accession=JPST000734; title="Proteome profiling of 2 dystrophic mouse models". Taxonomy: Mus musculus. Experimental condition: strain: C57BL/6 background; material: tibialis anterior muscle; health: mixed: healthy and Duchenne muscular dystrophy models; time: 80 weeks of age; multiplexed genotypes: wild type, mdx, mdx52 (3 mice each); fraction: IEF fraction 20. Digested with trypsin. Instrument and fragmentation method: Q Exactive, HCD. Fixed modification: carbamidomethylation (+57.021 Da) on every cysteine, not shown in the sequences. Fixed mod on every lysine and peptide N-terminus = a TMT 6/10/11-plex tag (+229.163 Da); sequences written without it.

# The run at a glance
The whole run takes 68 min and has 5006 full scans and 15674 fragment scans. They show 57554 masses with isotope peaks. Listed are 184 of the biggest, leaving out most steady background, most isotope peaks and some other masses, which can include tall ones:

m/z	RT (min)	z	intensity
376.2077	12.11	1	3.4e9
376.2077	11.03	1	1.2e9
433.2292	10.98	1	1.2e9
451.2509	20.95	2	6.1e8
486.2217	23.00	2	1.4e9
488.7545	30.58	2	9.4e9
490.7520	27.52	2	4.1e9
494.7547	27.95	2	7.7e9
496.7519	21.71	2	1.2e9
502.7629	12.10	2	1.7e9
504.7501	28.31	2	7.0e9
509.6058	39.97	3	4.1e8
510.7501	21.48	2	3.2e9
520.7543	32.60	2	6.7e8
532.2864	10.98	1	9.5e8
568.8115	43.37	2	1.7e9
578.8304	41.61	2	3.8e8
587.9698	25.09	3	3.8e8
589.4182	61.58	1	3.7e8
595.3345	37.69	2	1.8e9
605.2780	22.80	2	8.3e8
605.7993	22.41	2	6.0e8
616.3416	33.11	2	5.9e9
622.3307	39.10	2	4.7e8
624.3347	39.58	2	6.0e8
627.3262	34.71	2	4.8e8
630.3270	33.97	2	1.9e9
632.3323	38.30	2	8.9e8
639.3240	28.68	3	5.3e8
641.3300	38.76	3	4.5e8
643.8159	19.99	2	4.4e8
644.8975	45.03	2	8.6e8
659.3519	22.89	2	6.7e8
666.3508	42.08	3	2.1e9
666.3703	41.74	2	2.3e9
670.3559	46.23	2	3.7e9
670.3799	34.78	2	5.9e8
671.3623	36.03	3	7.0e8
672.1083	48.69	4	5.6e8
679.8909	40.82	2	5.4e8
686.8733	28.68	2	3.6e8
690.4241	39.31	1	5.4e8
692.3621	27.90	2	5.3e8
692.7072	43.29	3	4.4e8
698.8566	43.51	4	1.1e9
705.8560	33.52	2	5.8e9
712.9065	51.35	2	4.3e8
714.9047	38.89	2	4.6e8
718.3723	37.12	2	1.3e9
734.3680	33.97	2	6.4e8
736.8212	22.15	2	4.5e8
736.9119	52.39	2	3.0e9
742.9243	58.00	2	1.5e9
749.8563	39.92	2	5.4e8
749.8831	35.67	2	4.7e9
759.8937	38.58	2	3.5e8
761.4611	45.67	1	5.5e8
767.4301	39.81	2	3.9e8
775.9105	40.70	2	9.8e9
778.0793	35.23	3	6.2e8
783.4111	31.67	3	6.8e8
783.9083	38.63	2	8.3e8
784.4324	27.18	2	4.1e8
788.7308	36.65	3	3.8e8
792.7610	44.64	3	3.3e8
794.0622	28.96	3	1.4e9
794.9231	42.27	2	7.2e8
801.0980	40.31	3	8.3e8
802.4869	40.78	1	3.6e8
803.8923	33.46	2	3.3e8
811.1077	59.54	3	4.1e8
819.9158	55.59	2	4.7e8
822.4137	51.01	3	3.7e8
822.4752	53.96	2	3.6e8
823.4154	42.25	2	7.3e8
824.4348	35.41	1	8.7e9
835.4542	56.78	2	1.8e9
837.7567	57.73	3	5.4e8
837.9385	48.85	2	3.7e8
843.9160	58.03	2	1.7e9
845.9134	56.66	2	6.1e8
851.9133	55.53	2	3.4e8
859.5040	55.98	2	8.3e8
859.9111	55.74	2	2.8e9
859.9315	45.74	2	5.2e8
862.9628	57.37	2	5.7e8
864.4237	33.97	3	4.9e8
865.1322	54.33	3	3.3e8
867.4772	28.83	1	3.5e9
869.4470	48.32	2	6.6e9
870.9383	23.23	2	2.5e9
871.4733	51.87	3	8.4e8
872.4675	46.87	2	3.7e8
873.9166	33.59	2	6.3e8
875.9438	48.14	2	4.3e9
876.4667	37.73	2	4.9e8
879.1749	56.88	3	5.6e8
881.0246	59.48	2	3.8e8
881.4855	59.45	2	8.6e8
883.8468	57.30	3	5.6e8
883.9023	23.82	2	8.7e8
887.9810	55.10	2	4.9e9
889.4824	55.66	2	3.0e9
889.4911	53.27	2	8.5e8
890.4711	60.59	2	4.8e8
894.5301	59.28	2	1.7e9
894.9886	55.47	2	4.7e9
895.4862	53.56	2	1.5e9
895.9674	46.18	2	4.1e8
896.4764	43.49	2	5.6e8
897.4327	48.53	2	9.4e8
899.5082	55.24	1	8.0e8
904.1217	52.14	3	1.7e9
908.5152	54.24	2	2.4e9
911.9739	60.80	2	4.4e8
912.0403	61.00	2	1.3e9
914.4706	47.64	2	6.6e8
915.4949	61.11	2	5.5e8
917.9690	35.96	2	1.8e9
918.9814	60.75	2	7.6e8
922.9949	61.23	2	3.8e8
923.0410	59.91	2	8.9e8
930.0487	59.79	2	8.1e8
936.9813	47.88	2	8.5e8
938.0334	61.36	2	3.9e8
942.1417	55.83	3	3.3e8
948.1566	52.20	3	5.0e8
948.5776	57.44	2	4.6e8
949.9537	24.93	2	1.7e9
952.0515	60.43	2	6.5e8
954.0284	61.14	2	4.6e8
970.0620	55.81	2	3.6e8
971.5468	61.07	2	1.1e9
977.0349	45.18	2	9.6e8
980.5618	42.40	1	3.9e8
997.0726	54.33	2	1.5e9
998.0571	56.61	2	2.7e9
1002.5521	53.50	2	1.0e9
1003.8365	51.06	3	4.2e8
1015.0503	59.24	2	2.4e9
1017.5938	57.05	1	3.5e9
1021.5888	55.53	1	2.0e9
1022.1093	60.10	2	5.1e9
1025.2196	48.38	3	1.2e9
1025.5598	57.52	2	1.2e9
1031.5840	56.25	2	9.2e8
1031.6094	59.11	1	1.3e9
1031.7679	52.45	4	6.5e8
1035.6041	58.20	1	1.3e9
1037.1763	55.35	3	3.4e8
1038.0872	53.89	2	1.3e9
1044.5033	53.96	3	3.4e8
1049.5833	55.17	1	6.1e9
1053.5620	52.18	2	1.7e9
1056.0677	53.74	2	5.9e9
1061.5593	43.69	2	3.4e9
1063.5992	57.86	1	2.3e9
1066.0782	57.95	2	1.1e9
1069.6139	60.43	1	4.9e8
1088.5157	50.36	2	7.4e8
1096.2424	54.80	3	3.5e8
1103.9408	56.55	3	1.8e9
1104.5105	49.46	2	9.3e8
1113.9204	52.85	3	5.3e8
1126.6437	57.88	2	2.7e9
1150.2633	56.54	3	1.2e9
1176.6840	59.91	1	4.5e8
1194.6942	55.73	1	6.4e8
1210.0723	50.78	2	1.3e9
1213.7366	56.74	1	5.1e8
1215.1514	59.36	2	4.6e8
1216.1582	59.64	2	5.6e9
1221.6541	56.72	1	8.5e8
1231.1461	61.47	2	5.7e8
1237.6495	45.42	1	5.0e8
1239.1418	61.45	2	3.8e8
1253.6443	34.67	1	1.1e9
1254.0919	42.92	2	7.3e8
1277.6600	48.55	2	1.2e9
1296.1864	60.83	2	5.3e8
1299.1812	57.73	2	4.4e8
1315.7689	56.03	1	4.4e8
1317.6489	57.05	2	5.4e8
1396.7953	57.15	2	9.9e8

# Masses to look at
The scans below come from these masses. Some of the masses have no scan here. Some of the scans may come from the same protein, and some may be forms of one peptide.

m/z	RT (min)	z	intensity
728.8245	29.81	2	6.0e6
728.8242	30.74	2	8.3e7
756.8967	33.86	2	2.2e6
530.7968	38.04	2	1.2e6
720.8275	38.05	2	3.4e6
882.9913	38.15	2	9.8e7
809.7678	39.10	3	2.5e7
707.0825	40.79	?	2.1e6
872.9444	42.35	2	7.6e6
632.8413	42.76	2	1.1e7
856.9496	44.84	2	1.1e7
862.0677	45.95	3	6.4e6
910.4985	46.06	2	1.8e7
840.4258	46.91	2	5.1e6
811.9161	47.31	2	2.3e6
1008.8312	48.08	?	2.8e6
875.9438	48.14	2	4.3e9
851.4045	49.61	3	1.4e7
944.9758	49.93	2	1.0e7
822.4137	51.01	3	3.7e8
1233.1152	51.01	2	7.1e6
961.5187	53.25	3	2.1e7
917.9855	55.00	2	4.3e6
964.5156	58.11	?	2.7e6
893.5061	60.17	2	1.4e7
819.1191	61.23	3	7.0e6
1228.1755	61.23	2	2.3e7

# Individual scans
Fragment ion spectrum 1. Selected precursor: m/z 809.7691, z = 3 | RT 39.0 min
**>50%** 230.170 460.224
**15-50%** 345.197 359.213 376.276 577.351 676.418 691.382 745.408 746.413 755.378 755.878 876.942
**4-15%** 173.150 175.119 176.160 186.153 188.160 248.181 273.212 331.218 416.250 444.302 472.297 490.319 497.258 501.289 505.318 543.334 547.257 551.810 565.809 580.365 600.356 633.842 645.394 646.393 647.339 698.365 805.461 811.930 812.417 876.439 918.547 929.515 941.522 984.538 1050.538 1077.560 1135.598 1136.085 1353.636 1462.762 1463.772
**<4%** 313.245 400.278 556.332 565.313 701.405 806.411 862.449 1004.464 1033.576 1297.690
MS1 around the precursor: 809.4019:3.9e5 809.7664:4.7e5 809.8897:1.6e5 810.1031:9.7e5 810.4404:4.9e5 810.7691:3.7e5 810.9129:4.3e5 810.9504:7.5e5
Ranked matches:
- DDSPKEYTDLEVSNK	confident
From: Reticulon-4 (Rtn4, Q99P72)
Assignments:
whole tag 230.170
b1 345.197
y1 376.276
b2 460.224
y2 490.319
b5²⁺ 501.289
b3 547.257
b6²⁺ 565.809
y3 577.351
b7²⁺ 647.339
y4 676.418
b9²⁺ 755.378
b9²⁺ iso1 755.878
y5 805.461
b11²⁺ 876.439
b11²⁺ iso1 876.942
y6 918.547
y13²⁺ 984.538
y7 1033.576
y9 1297.690
Probable second peptide in the scan: ELAGTLDGEEK/2 at m/z 810.45, with b2 472.297, y2 505.318, b3 543.334, b4 600.356, y4 691.382, b5 701.405, y5 806.411, b7 929.515, y8 1077.560

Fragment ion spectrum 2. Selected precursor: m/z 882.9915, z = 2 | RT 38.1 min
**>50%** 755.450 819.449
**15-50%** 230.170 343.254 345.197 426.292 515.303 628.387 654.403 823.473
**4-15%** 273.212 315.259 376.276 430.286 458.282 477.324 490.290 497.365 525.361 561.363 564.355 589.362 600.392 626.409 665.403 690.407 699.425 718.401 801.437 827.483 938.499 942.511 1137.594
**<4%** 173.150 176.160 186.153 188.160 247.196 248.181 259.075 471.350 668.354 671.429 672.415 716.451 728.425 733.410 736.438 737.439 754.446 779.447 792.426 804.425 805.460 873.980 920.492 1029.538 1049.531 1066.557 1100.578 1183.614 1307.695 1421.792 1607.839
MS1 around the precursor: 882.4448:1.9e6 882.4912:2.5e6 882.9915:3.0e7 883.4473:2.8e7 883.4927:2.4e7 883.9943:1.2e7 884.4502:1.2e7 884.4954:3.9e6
Ranked matches:
- DLGLAQDSATSTK	confident
From: 3-hydroxyisobutyrate dehydrogenase, mitochondrial (Hibadh, Q99L13)
Assignments:
whole tag 230.170
b1 345.197
y1 376.276
a2 430.286
b2 458.282
y2 477.324
b3 515.303
y3 564.355
a4 600.392
b4 628.387
y4 665.403
a5 671.429
b5 699.425
y5 736.438
y6-H2O 805.460
y6 823.473
b6 827.483
precursor-H2O²⁺ 873.980
y7-H2O 920.492
y7 938.499
b7 942.511
b8 1029.538
y8-NH3 1049.531
y8 1066.557
b9 1100.578
y9 1137.594
b10-H2O 1183.614
y11 1307.695

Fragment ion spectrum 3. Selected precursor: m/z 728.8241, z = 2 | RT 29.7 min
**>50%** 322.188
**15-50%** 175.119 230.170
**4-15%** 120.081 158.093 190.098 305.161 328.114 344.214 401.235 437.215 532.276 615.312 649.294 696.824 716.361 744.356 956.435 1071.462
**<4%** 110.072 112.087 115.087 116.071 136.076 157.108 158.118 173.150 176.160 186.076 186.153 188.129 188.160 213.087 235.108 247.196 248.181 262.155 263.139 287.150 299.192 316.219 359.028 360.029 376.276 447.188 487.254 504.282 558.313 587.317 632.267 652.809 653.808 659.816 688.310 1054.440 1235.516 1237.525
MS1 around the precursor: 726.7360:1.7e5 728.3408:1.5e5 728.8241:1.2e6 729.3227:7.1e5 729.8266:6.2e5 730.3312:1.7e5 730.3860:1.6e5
Ranked matches:
- NGMM(+15.99)EPDDFR	confident
From: Alpha-actinin-3 (Actn3, O88990)
Assignments:
imm R-NH3 112.087
imm F 120.081
y1-H2O 157.108
y1-NH3 158.093
y1 175.119
internal PD 213.087
whole tag 230.170
y2-NH3 305.161
a1 316.219
y2 322.188
internal PDD 328.114
b1 344.214
b2 401.235
y3 437.215
a3 504.282
b3 532.276
b4-CH4SO 615.312
y5-NH3 632.267
y5 649.294
precursor-CH4SO²⁺ 696.824
b5-CH4SO 744.356
b7-CH4SO 956.435
b8-CH4SO 1071.462

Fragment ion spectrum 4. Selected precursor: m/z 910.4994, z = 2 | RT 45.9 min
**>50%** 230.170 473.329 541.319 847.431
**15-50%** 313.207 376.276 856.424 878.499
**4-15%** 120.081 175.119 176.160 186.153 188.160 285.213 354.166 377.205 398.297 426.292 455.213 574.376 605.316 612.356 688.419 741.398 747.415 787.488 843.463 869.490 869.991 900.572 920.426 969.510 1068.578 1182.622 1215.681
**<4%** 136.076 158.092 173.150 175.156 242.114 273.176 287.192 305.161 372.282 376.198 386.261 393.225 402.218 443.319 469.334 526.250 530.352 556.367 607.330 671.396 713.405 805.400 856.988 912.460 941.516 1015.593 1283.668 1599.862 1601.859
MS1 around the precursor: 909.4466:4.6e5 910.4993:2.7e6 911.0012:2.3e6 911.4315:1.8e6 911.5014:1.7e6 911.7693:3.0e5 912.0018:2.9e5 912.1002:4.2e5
Ranked matches:
- M(+15.99)LDAEDIVNTPK	confident
From: Alpha-actinin-3 (Actn3, O88990) (or a close relative)
Assignments:
whole tag 230.170
y1 376.276
b1 377.205
b2-CH4SO 426.292
y2 473.329
b3-CH4SO 541.319
y3-H2O 556.367
y3 574.376
b3 605.316
b4-CH4SO 612.356
y4-NH3 671.396
y4 688.419
b5-CH4SO 741.398
y5 787.488
b5 805.400
b6-CH4SO 856.424
precursor-CH4SO²⁺ 878.499
y6 900.572
b6 920.426
b7-CH4SO 969.510
y7 1015.593
b8-CH4SO 1068.578
b9-CH4SO 1182.622
y9 1215.681
b10-CH4SO 1283.668

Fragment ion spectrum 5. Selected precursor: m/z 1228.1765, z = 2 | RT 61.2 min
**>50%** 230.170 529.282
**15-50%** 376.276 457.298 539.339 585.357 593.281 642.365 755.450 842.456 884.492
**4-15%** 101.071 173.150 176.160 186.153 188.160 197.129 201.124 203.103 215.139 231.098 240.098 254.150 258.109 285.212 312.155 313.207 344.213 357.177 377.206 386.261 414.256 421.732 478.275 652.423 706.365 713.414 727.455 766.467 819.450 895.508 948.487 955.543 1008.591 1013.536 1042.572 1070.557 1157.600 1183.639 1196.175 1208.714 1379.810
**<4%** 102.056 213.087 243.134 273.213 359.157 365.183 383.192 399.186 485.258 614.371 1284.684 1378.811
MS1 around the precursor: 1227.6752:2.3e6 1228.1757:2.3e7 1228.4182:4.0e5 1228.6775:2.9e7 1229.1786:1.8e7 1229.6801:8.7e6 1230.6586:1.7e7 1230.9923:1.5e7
Ranked matches:
- M(+15.99)TDLLEEGITVIENIYK	confident
From: Syntaxin-binding protein 3 (Stxbp3, Q60770)
Assignments:
imm E 102.056
whole tag 230.170
internal IEN 357.177
y1 376.276
b1 377.206
b2-CH4SO 414.256
internal LLEE 485.258
b3-CH4SO 529.282
y2 539.339
b3 593.281
b4-CH4SO 642.365
y3 652.423
b4 706.365
b5-CH4SO 755.450
y4 766.467
b5 819.450
b6-CH4SO 884.492
y5 895.508
b6 948.487
y6 1008.591
b7-CH4SO 1013.536
b8-CH4SO 1070.557
b9-CH4SO 1183.639
precursor-CH4SO²⁺ 1196.175
y8 1208.714
b10-CH4SO 1284.684
y10 1378.811
y10 iso1 1379.810

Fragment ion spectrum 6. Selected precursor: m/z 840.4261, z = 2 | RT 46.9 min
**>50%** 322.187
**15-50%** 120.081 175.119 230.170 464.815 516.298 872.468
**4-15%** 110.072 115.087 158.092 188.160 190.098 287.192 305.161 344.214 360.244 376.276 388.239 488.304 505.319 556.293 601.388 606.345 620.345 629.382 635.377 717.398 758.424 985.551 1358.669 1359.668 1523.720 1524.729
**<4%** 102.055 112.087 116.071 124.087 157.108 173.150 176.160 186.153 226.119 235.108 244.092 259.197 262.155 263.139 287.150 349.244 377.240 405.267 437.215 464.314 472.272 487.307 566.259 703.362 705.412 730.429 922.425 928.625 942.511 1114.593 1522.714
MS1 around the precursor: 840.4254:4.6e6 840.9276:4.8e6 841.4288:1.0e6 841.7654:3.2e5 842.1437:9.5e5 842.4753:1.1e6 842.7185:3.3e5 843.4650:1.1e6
Ranked matches:
- GTQIENIEEDFR	confident
From: Alpha-actinin-3 (Actn3, O88990) (or a close relative)
Assignments:
imm E 102.055
imm R-NH3 112.087
imm F 120.081
y1-H2O 157.108
y1-NH3 158.092
y1 175.119
whole tag 230.170
internal EN 244.092
a1 259.197
b1 287.192
y2-NH3 305.161
y2 322.187
a2 360.244
b2 388.239
y3 437.215
a3 488.304
b3 516.298
y4 566.259
a4 601.388
b4 629.382
a5 730.429
b5 758.424
b6 872.468
y7 922.425
b7 985.551
b8 1114.593
b10 1358.669
b10 iso1 1359.668

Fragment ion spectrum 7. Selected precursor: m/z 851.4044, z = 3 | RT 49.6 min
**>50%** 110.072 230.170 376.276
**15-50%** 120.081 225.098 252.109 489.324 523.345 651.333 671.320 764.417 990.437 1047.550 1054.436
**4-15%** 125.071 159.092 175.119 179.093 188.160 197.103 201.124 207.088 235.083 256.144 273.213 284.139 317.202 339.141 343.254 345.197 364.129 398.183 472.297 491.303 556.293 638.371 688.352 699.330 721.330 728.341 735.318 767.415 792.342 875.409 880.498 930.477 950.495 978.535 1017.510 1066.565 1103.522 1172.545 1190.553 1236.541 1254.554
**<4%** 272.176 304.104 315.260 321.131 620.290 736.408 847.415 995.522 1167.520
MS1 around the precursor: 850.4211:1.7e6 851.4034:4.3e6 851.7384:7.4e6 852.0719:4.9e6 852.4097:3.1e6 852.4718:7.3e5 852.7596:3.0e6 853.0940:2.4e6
Ranked matches:
- DM(+15.99)QDGFDISHNPWICDK	confident
From: Leucine-rich HEV glycoprotein (Lrg1, Q91XL1)
Assignments:
imm H 110.072
imm F 120.081
imm W 159.092
internal SH-CO 197.103
internal IS 201.124
internal SH-H2O 207.088
internal SH 225.098
whole tag 230.170
internal HN 252.109
internal PW-CO 256.144
internal PW 284.139
a1 317.202
internal SHN-H2O 321.131
internal SHN 339.141
b1 345.197
y1 376.276
internal NPW 398.183
y2 491.303
b3-CH4SO 556.293
b3 620.290
y3 651.333
b4-CH4SO 671.320
b5-CH4SO 728.341
b4 735.318
y4 764.417
b5 792.342
b6-CH4SO 875.409
y5 950.495
b7-CH4SO 990.437
y6 1047.550
b7 1054.436
b8-CH4SO 1103.522
b8 1167.520
b9-CH4SO 1190.553
b9-H2O 1236.541
b9 1254.554

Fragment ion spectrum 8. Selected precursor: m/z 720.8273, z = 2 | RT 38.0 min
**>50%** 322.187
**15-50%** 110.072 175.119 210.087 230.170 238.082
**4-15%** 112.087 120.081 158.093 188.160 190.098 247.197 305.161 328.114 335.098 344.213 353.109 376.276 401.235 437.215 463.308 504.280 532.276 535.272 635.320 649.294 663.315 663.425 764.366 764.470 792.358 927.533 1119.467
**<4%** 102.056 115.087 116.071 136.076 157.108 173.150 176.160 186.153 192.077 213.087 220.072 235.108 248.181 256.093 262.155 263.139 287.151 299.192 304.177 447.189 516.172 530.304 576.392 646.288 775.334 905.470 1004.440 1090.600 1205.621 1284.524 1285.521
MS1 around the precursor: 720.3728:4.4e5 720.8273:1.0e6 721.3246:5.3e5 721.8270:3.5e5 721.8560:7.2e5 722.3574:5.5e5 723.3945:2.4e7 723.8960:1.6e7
Relative to scan 3, the neutral mass is about 15.99 Da lighter. Recurring here: that scan's b1, b2, b3, y1, y2, y3 and y5.
Ranked matches:
- NGMMEPDDFR	confident
From: Alpha-actinin-3 (Actn3, O88990)
Assignments:
imm E 102.056
imm R-NH3 112.087
imm F 120.081
y1-H2O 157.108
y1-NH3 158.093
y1 175.119
internal PD 213.087
whole tag 230.170
y2-H2O 304.177
y2-NH3 305.161
y2 322.187
internal PDD 328.114
b1 344.213
b2 401.235
y3 437.215
a3 504.280
b3 532.276
a4 635.320
b4-NH3 646.288
y5 649.294
b4 663.315
a5 764.366
b5-NH3 775.334
b5 792.358
b7 1004.440
b8 1119.467

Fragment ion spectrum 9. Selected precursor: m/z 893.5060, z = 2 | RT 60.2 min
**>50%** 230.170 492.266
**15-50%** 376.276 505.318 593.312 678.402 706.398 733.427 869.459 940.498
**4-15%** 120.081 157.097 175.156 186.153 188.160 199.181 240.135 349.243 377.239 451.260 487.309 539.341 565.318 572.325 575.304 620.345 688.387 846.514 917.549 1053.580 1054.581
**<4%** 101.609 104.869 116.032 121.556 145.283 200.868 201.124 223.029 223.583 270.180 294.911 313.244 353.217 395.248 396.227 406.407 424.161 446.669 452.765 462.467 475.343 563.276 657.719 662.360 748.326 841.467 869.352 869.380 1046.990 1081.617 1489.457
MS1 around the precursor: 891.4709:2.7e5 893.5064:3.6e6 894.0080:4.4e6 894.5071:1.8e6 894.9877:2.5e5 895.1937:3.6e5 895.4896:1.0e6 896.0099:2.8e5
Ranked matches:
- FDTLYAILDEK	confident
From: E3 ubiquitin-protein ligase TRIM63 (Trim63, Q38HM4)
Assignments:
imm F 120.081
whole tag 230.170
a1 349.243
y1 376.276
b1 377.239
y2-H2O 487.309
b2 492.266
y2 505.318
a3 565.318
b3-H2O 575.304
b3 593.312
y3 620.345
a4 678.402
b4-H2O 688.387
b4 706.398
y4 733.427
a5 841.467
y5 846.514
b5 869.459
y6 917.549
b6 940.498
b7 1053.580
b7 iso1 1054.581

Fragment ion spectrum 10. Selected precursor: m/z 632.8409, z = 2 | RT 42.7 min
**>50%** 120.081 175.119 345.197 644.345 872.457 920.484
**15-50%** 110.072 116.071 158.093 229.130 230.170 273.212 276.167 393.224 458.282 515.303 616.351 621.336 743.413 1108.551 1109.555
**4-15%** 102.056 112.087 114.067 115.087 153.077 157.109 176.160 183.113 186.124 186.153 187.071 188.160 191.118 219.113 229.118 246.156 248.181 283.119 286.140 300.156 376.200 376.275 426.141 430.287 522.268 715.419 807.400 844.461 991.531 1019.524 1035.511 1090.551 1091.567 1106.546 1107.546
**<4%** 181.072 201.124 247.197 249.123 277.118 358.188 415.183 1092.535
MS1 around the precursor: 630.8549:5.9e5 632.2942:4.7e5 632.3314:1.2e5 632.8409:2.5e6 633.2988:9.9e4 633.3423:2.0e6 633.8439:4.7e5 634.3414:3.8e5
Ranked matches:
- DLGEVEFAR	confident
From: Alpha-actinin-3 (Actn3, O88990)
Assignments:
imm E 102.056
imm R-NH3 112.087
imm F 120.081
y1-H2O 157.109
y1-NH3 158.093
y1 175.119
internal GE 187.071
internal FA-CO 191.118
internal EV-CO 201.124
internal FA 219.113
internal EV 229.118
y2-NH3 229.130
whole tag 230.170
y2 246.156
internal EF-CO 249.123
internal EF 277.118
internal GEV 286.140
internal LGE 300.156
b1 345.197
y3-NH3 376.200
y3 393.224
internal GEVE 415.183
a2 430.287
b2 458.282
b3 515.303
y4 522.268
a4 616.351
y5 621.336
b4 644.345
a5 715.419
b5 743.413
y7 807.400
a6 844.461
b6 872.457
y8 920.484
a7 991.531
b7 1019.524

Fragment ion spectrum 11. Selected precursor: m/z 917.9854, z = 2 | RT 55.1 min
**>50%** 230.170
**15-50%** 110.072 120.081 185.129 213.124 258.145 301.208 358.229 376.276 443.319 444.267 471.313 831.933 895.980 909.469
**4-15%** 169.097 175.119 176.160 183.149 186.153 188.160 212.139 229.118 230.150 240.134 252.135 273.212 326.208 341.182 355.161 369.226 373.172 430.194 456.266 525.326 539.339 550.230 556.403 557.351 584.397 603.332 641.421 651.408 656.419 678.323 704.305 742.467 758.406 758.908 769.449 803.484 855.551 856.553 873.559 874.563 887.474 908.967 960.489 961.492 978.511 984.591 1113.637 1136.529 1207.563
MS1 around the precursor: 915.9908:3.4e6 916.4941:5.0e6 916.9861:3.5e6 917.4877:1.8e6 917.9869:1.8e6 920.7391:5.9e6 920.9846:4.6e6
Ranked matches:
- AGLLGTLEEM(+15.99)RDER	confident
From: Myosin-3 (Myh3, P13541)
Assignments:
y1 175.119
whole tag 230.170
a1 273.212
b1 301.208
b2 358.229
a3 443.319
b3 471.313
a4 556.403
b4 584.397
b5 641.421
b6 742.467
b7 855.551
b7 iso1 856.553
precursor-H2O²⁺ 908.967
precursor-NH3²⁺ 909.469
b8 984.591
b9 1113.637

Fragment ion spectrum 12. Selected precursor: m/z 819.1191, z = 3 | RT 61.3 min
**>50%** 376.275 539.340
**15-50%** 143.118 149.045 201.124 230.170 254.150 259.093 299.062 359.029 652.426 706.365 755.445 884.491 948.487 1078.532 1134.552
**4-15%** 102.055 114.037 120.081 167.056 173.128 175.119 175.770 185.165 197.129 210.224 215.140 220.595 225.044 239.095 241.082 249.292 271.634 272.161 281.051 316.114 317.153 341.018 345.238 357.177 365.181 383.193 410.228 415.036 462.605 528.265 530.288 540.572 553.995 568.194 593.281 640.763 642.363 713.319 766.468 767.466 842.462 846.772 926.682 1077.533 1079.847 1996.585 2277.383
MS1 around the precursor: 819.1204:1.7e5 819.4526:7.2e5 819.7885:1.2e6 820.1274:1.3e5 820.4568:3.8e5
The same neutral mass as scan 5, in a different charge state and at about the same time. Recurring here: that scan's b3, b4, b6, y1, y2, y3 and y4.
Ranked matches:
- M(+15.99)TDLLEEGITVIENIYK	confident
From: Syntaxin-binding protein 3 (Stxbp3, Q60770)
Assignments:
imm E 102.055
whole tag 230.170
internal GIT-H2O 254.150
internal GIT 272.161
internal EEG 316.114
internal IEN 357.177
y1 376.275
y2 539.340
b3 593.281
b4-CH4SO 642.363
y3 652.426
b4 706.365
b5-CH4SO 755.445
y4 766.468
b6-CH4SO 884.491
b6 948.487
b7 1077.533
b8 1134.552

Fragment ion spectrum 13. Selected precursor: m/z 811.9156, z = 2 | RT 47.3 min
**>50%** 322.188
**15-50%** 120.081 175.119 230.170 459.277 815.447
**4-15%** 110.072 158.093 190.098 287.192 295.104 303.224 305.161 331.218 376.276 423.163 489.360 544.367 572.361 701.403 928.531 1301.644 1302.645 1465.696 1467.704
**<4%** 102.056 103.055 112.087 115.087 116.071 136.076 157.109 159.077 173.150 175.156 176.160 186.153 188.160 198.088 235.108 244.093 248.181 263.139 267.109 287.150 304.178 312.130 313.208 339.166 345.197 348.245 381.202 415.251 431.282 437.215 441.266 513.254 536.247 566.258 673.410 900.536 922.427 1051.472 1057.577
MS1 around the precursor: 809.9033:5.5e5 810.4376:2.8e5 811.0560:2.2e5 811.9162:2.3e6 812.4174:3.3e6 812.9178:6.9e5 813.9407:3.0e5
Against scan 6, the neutral mass is about 57.02 Da lighter. Shared peaks include that scan's y1, y2, y3, y4 and y7. Shifted by that mass: that scan's b2 to 331.218 (b1 here), b3 to 459.277 (b2 here), b4 to 572.361 (b3 here), b5 to 701.403 (b4 here), b6 to 815.447 (b5 here).
Ranked matches:
- TQIENIEEDFR	confident
From: Alpha-actinin-3 (Actn3, O88990) (or a close relative)
Assignments:
imm E 102.056
imm R-NH3 112.087
imm F 120.081
y1-H2O 157.109
y1-NH3 158.093
y1 175.119
whole tag 230.170
internal EN 244.093
a1 303.224
y2-H2O 304.178
y2-NH3 305.161
y2 322.188
b1 331.218
a2 431.282
y3 437.215
b2-H2O 441.266
b2 459.277
a3 544.367
y4 566.258
b3 572.361
a4 673.410
b4 701.403
b5 815.447
a6 900.536
y7 922.427
b6 928.531
y8 1051.472
b7 1057.577
b9 1301.644
b9 iso1 1302.645

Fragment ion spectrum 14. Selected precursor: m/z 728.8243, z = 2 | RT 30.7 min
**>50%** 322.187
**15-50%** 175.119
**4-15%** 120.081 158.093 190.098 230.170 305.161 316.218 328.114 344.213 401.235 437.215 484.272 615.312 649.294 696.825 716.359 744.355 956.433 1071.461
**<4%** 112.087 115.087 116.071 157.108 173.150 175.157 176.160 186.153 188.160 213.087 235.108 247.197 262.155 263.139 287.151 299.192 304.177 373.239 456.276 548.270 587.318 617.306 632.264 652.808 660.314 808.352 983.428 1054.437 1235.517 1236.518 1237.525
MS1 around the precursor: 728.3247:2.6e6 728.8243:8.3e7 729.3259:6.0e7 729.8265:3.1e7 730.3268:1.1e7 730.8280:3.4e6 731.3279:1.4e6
Same precursor as scan 3. A modification may sit on another residue here, which would move the fragments between the two sites. Shared peaks include scan 3's b1, b2, y1, y2, y3 and y5.
Ranked matches:
- NGM(+15.99)MEPDDFR	fairly confident
From: Alpha-actinin-3 (Actn3, O88990)
Assignments:
imm R-NH3 112.087
imm F 120.081
y1-H2O 157.108
y1-NH3 158.093
y1 175.119
internal PD 213.087
whole tag 230.170
y2-H2O 304.177
y2-NH3 305.161
a1 316.218
y2 322.187
internal PDD 328.114
b1 344.213
a2 373.239
b2 401.235
y3 437.215
b3-CH4SO 484.272
b3 548.270
b4-CH4SO 615.312
y5-NH3 632.264
y5 649.294
precursor-CH4SO²⁺ 696.825
b5-CH4SO 744.355
b5 808.352
b7-CH4SO 956.433
b8-CH4SO 1071.461

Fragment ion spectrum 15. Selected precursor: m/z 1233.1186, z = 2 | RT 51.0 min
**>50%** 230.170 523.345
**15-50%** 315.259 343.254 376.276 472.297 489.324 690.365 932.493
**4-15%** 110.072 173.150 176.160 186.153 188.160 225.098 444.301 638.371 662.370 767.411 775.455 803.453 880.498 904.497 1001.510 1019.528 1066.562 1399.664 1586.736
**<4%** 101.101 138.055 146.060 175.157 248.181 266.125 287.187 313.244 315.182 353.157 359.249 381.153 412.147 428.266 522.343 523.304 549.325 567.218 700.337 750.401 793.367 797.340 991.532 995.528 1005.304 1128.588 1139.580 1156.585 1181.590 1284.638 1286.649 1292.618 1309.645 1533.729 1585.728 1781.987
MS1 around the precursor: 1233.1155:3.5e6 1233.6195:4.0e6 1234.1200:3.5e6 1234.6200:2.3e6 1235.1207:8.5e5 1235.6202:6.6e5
Ranked matches:
- IEW(+31.99)LESHQDADIEDFK	fairly confident
From: Endoplasmic reticulum chaperone BiP (Hspa5, P20029)
Assignments:
imm H 110.072
internal SH 225.098
whole tag 230.170
internal HQ 266.125
a1 315.259
b1 343.254
internal SHQ 353.157
y1-NH3 359.249
y1 376.276
internal HQD 381.153
a2 444.301
b2 472.297
y2 523.345
y3 638.371
a3 662.370
b3 690.365
b9²⁺ 700.337
y4 767.411
a4 775.455
b11²⁺ 793.367
b4 803.453
y5 880.498
a5 904.497
b5 932.493
a6 991.532
y6 995.528
b6-H2O 1001.510
b6 1019.528
y7 1066.562
a7 1128.588
b7 1156.585
y8 1181.590
b8 1284.638
y9-NH3 1292.618
y9 1309.645
b9 1399.664
y11 1533.729
b11 1585.728
b11 iso1 1586.736

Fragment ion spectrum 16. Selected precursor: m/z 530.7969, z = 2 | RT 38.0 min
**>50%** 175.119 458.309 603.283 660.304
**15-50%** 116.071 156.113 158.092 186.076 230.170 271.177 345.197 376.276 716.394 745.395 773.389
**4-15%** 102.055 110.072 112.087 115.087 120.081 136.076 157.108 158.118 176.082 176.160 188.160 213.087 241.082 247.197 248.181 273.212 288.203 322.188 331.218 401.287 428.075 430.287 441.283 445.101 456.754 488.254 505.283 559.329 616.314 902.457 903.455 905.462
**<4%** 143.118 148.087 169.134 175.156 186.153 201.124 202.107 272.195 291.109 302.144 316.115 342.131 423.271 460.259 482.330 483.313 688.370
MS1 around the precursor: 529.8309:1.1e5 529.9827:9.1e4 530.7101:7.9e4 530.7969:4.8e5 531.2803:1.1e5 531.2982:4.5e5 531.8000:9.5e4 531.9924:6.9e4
Ranked matches:
- DE(+14.02)DGLLR	fairly confident
From: Citramalyl-CoA lyase, mitochondrial (Clybl, Q8R4N0)
Assignments:
imm R-NH3 112.087
y1-H2O 157.108
y1-NH3 158.092
y1 175.119
whole tag 230.170
y2-NH3 271.177
y2 288.203
internal E(+14.02)DG 316.115
b1 345.197
y3 401.287
y4-NH3 441.283
y4 458.309
a2 460.259
b2 488.254
b3 603.283
b4 660.304
y6 716.394
a5 745.395
b5 773.389

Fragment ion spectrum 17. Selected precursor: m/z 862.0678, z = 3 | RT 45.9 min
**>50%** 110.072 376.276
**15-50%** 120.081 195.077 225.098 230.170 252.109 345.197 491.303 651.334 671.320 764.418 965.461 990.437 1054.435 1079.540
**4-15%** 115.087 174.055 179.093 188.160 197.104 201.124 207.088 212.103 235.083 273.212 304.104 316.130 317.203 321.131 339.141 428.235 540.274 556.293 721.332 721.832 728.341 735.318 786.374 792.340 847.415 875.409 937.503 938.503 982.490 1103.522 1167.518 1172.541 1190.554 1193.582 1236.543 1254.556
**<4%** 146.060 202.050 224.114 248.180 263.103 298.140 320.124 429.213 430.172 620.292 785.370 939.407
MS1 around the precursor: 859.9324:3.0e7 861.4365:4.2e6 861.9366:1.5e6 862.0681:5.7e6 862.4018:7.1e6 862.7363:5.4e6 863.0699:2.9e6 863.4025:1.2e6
Against scan 7, the neutral mass is about 31.99 Da heavier. Shared peaks include that scan's b5, b7, b8, b9, y1, y2, y3 and y4. Moved by the same mass: that scan's y5 to 982.490, y6 to 1079.540.
Ranked matches:
- DM(+15.99)QDGFDISHNPW(+31.99)ICDK	fairly confident
From: Leucine-rich HEV glycoprotein (Lrg1, Q91XL1)
Assignments:
imm H 110.072
imm F 120.081
internal SH-CO 197.104
internal IS 201.124
internal SH-H2O 207.088
internal NP 212.103
internal HN-CO 224.114
internal SH 225.098
whole tag 230.170
internal HN 252.109
internal FD 263.103
internal PW(+31.99) 316.130
a1 317.203
internal DGF 320.124
internal SHN-H2O 321.131
internal SHN 339.141
b1 345.197
y1 376.276
b2-CH4SO 428.235
internal PW(+31.99)I 429.213
internal NPW(+31.99) 430.172
y2 491.303
y6²⁺ 540.274
b3-CH4SO 556.293
b3 620.292
y3 651.334
b4-CH4SO 671.320
b5-CH4SO 728.341
b4 735.318
y4 764.418
b5 792.340
b6-CH4SO 875.409
b6 939.407
y5-NH3 965.461
y5 982.490
b7-CH4SO 990.437
b7 1054.435
y6 1079.540
b8-CH4SO 1103.522
b8 1167.518
b9-CH4SO 1190.554
y7 1193.582
b9-H2O 1236.543
b9 1254.556

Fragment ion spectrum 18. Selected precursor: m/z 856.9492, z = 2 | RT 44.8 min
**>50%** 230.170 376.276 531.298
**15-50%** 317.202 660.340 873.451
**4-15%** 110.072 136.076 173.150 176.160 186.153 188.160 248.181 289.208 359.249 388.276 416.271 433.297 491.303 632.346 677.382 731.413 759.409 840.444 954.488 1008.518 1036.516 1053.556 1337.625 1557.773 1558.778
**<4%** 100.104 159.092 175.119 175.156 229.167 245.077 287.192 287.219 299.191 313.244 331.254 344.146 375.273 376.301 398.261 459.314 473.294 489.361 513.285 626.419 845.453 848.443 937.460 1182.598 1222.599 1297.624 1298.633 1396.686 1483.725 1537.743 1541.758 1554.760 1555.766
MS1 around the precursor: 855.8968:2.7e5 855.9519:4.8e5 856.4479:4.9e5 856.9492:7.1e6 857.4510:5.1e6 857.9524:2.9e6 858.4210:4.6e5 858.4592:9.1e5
Ranked matches:
- SVDEVNYWDK	confident
From: 2-oxoisovalerate dehydrogenase subunit alpha, mitochondrial (Bckdha, P50136)
Assignments:
imm Y 136.076
imm W 159.092
whole tag 230.170
internal DE 245.077
a1 289.208
b1 317.202
internal VDE 344.146
y1-NH3 359.249
y1 376.276
a2 388.276
b2-H2O 398.261
b2 416.271
y2-H2O 473.294
y2 491.303
b3-H2O 513.285
b3 531.298
a4 632.346
b4 660.340
y3 677.382
a5 731.413
b5 759.409
y4 840.444
a6 845.453
precursor-NH3²⁺ 848.443
b6 873.451
y5-NH3 937.460
y5 954.488
a7 1008.518
b7 1036.516
y6 1053.556
y7 1182.598
b8 1222.599
y8 1297.624
y8 iso1 1298.633
b9 1337.625
y9 1396.686

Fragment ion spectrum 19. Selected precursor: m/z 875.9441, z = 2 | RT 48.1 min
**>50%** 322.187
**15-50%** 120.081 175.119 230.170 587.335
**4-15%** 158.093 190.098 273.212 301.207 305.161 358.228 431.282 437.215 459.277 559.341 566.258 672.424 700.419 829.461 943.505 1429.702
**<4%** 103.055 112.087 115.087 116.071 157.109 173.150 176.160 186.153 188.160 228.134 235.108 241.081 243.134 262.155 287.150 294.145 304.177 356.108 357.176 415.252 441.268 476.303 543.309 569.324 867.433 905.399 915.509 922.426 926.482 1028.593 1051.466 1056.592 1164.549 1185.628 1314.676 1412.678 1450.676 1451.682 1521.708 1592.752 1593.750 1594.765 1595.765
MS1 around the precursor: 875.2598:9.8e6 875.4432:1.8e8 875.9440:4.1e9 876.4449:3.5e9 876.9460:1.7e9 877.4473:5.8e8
Against scan 6, this peptide measures about 71.04 Da heavier. Shared peaks include that scan's y1, y2, y3, y4 and y7. Shifted by that mass: that scan's b1 to 358.228 (b2 here), b2 to 459.277 (b3 here), b3 to 587.335 (b4 here), b4 to 700.419 (b5 here), b5 to 829.461 (b6 here).
Ranked matches:
- AGTQIENIEEDFR	confident
From: Alpha-actinin-3 (Actn3, O88990) (or a close relative)
Assignments:
imm R-NH3 112.087
imm F 120.081
y1-H2O 157.109
y1-NH3 158.093
y1 175.119
internal NI 228.134
whole tag 230.170
internal IE 243.134
a1 273.212
b1 301.207
y2-H2O 304.177
y2-NH3 305.161
y2 322.187
internal IEN 357.176
b2 358.228
a3 431.282
y3 437.215
b3-H2O 441.268
b3 459.277
a4 559.341
y4 566.258
b4-H2O 569.324
b4 587.335
a5 672.424
b5 700.419
b6 829.461
precursor-NH3²⁺ 867.433
y7-NH3 905.399
a7 915.509
y7 922.426
b7-NH3 926.482
b7 943.505
a8 1028.593
y8 1051.466
b8 1056.592
y9 1164.549
b9 1185.628
b10 1314.676
b11-NH3 1412.678
b11 1429.702
y12 1450.676
y12 iso1 1451.682

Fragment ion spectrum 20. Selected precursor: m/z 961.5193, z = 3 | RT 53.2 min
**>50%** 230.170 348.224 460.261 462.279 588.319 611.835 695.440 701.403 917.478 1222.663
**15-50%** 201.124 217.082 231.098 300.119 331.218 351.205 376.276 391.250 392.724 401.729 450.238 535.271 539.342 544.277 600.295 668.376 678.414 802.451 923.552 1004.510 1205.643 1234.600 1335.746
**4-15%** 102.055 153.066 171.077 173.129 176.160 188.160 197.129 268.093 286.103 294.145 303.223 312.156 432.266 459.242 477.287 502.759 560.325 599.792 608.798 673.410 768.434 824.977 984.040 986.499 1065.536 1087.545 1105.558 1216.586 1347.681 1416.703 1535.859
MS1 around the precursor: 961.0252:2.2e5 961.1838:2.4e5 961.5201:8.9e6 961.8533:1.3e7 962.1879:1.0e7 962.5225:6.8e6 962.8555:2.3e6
Ranked matches:
- TEQLTDSTEISLLPSDIDRYK	confident
From: Glycerol-3-phosphate dehydrogenase, mitochondrial (Gpd2, Q64521)
Assignments:
imm E 102.055
internal IS-CO 173.129
internal IS 201.124
internal TD 217.082
whole tag 230.170
internal TE 231.098
internal PSD 300.119
a1 303.223
b1 331.218
y3²⁺ 348.224
y1 376.276
a2 432.266
b2 460.261
y5²⁺ 462.279
y2 539.342
a3 560.325
b3 588.319
y8²⁺ 611.835
y9²⁺ 668.376
a4 673.410
y3-NH3 678.414
y3 695.440
b4 701.403
y11²⁺ 768.434
b5 802.451
y12²⁺ 824.977
b6 917.478
y5 923.552
b7-H2O 986.499
b7 1004.510
b8-H2O 1087.545
b8 1105.558
y8-NH3 1205.643
b9-H2O 1216.586
y8 1222.663
b9 1234.600
y9 1335.746
b10 1347.681
b11-H2O 1416.703
y11 1535.859

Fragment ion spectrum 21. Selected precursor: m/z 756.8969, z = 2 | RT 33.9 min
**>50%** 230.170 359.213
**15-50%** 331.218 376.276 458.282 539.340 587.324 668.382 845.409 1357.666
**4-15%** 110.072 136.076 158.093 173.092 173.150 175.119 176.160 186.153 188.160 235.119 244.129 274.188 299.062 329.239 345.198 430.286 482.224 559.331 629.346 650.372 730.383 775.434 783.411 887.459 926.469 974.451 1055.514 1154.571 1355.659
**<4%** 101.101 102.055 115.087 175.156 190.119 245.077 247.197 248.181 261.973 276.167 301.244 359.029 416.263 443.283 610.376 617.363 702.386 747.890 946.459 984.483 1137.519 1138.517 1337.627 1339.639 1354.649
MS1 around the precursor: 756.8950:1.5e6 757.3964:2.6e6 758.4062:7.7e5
Ranked matches:
- EVEE(+14.02)DEYK	fairly confident
From: Endoplasmin (Hsp90b1, P08113)
Assignments:
imm E 102.055
imm Y 136.076
whole tag 230.170
internal DE 245.077
a1 331.218
b1 359.213
y1 376.276
a2 430.286
b2 458.282
y2 539.340
a3 559.331
b3 587.324
y3-H2O 650.372
y3 668.382
a4 702.386
b4 730.383
precursor-H2O²⁺ 747.890
y4 783.411
b5 845.409
y5 926.469
a6 946.459
b6 974.451
y6 1055.514
b7 1137.519
b7 iso1 1138.517
y7 1154.571

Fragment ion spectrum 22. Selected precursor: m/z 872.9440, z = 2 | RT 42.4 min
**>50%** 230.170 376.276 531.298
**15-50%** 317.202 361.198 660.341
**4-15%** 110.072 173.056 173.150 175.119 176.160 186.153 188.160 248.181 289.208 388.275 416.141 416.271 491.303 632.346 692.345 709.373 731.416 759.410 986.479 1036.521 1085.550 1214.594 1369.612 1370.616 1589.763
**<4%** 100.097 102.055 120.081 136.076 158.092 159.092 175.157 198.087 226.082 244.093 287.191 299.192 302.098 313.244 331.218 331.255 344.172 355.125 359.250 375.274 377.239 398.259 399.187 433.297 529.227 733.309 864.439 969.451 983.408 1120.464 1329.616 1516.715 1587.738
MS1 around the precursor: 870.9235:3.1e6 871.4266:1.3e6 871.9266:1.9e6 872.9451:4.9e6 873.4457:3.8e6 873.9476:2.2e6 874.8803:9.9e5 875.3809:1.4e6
Relative to scan 18, the neutral mass is about 31.99 Da heavier. The peaks in common include scan 18's b1, b2, b3, b4, b5, b7, y1 and y2. Shifted by that mass: that scan's b9 to 1369.612, y3 to 709.373, y5 to 986.479, y6 to 1085.550, y7 to 1214.594.
Ranked matches:
- SVDEVNYW(+31.99)DK	fairly confident
From: 2-oxoisovalerate dehydrogenase subunit alpha, mitochondrial (Bckdha, P50136)
Assignments:
imm E 102.055
imm Y 136.076
imm W 159.092
whole tag 230.170
a1 289.208
b1 317.202
y1-NH3 359.250
y1 376.276
a2 388.275
b2-H2O 398.259
b2 416.271
y2 491.303
b3 531.298
a4 632.346
b4 660.341
y3-NH3 692.345
y3 709.373
a5 731.416
b5 759.410
precursor-NH3²⁺ 864.439
y5-NH3 969.451
y5 986.479
b7 1036.521
y6 1085.550
y7 1214.594
y8 1329.616
b9 1369.612
b9 iso1 1370.616

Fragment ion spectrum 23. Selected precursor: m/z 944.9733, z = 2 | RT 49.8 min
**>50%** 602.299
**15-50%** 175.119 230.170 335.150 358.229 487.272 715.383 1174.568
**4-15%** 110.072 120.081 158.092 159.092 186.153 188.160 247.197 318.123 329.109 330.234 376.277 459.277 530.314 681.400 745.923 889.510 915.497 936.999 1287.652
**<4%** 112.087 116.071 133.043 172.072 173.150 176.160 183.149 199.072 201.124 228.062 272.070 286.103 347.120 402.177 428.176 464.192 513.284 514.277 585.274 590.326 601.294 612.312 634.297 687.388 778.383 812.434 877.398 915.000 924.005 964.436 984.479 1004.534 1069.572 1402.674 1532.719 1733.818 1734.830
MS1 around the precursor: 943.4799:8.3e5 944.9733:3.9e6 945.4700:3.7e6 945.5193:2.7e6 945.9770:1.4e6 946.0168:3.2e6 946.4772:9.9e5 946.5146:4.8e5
Ranked matches:
- QEDIPISGWAVECR	confident
From: Propionyl-CoA carboxylase alpha chain, mitochondrial (Pcca, Q91ZA3)
Assignments:
imm R-NH3 112.087
imm C(cam) 133.043
y1-NH3 158.092
imm W 159.092
y1 175.119
internal IS 201.124
whole tag 230.170
y2-NH3 318.123
a1 330.234
y2 335.150
b1 358.229
internal SGWA 402.177
a2 459.277
y3 464.192
b2 487.272
b3-NH3 585.274
b3 602.299
internal PISGWA 612.312
y5 634.297
a4 687.388
b4 715.383
b5 812.434
y7 877.398
y8 964.436
b8 1069.572
y10 1174.568
y11 1287.652
y12 1402.674

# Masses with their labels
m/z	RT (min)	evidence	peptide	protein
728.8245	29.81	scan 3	NGMM(+15.99)EPDDFR	Actn3
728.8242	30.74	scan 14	NGM(+15.99)MEPDDFR	Actn3
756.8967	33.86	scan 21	EVEE(+14.02)DEYK	Hsp90b1
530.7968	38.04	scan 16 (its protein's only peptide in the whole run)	DE(+14.02)DGLLR	Clybl (rests on one peptide)
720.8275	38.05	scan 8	NGMMEPDDFR	Actn3
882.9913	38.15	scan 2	DLGLAQDSATSTK	Hibadh
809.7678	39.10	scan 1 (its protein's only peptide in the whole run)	DDSPKEYTDLEVSNK	Rtn4 (rests on one peptide)
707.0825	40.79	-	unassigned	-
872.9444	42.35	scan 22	SVDEVNYW(+31.99)DK	Bckdha
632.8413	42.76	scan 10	DLGEVEFAR	Actn3
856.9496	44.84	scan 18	SVDEVNYWDK	Bckdha
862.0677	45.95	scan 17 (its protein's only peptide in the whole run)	DM(+15.99)QDGFDISHNPW(+31.99)ICDK	Lrg1 (rests on one peptide)
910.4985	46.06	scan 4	M(+15.99)LDAEDIVNTPK	Actn3 (or a close relative)
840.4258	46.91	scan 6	GTQIENIEEDFR	Actn3 (or a close relative)
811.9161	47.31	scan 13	TQIENIEEDFR	Actn3 (or a close relative)
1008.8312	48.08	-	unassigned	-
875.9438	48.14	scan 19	AGTQIENIEEDFR	Actn3 (or a close relative)
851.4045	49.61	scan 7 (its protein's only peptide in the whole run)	DM(+15.99)QDGFDISHNPWICDK	Lrg1 (rests on one peptide)
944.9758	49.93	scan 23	QEDIPISGWAVECR	Pcca
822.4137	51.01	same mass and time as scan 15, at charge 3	IEW(+31.99)LESHQDADIEDFK	Hspa5
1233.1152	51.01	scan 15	IEW(+31.99)LESHQDADIEDFK	Hspa5
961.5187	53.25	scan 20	TEQLTDSTEISLLPSDIDRYK	Gpd2
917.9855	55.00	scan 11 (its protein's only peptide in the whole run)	AGLLGTLEEM(+15.99)RDER	Myh3 (rests on one peptide)
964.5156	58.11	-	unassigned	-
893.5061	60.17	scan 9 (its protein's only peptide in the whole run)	FDTLYAILDEK	Trim63 (rests on one peptide)
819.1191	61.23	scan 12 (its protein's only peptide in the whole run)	M(+15.99)TDLLEEGITVIENIYK	Stxbp3 (rests on one peptide)
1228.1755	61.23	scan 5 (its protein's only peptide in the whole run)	M(+15.99)TDLLEEGITVIENIYK	Stxbp3 (rests on one peptide)

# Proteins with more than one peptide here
- Scans 3, 4, 6, 8, 10, 13, 14 and 19: 6 peptides of Alpha-actinin-3 (Actn3, O88990). These scans cover residues 61-73, 234-245, 776-785 and 794-802 of its 900 residues. 4 of the peptides could also come from a close relative.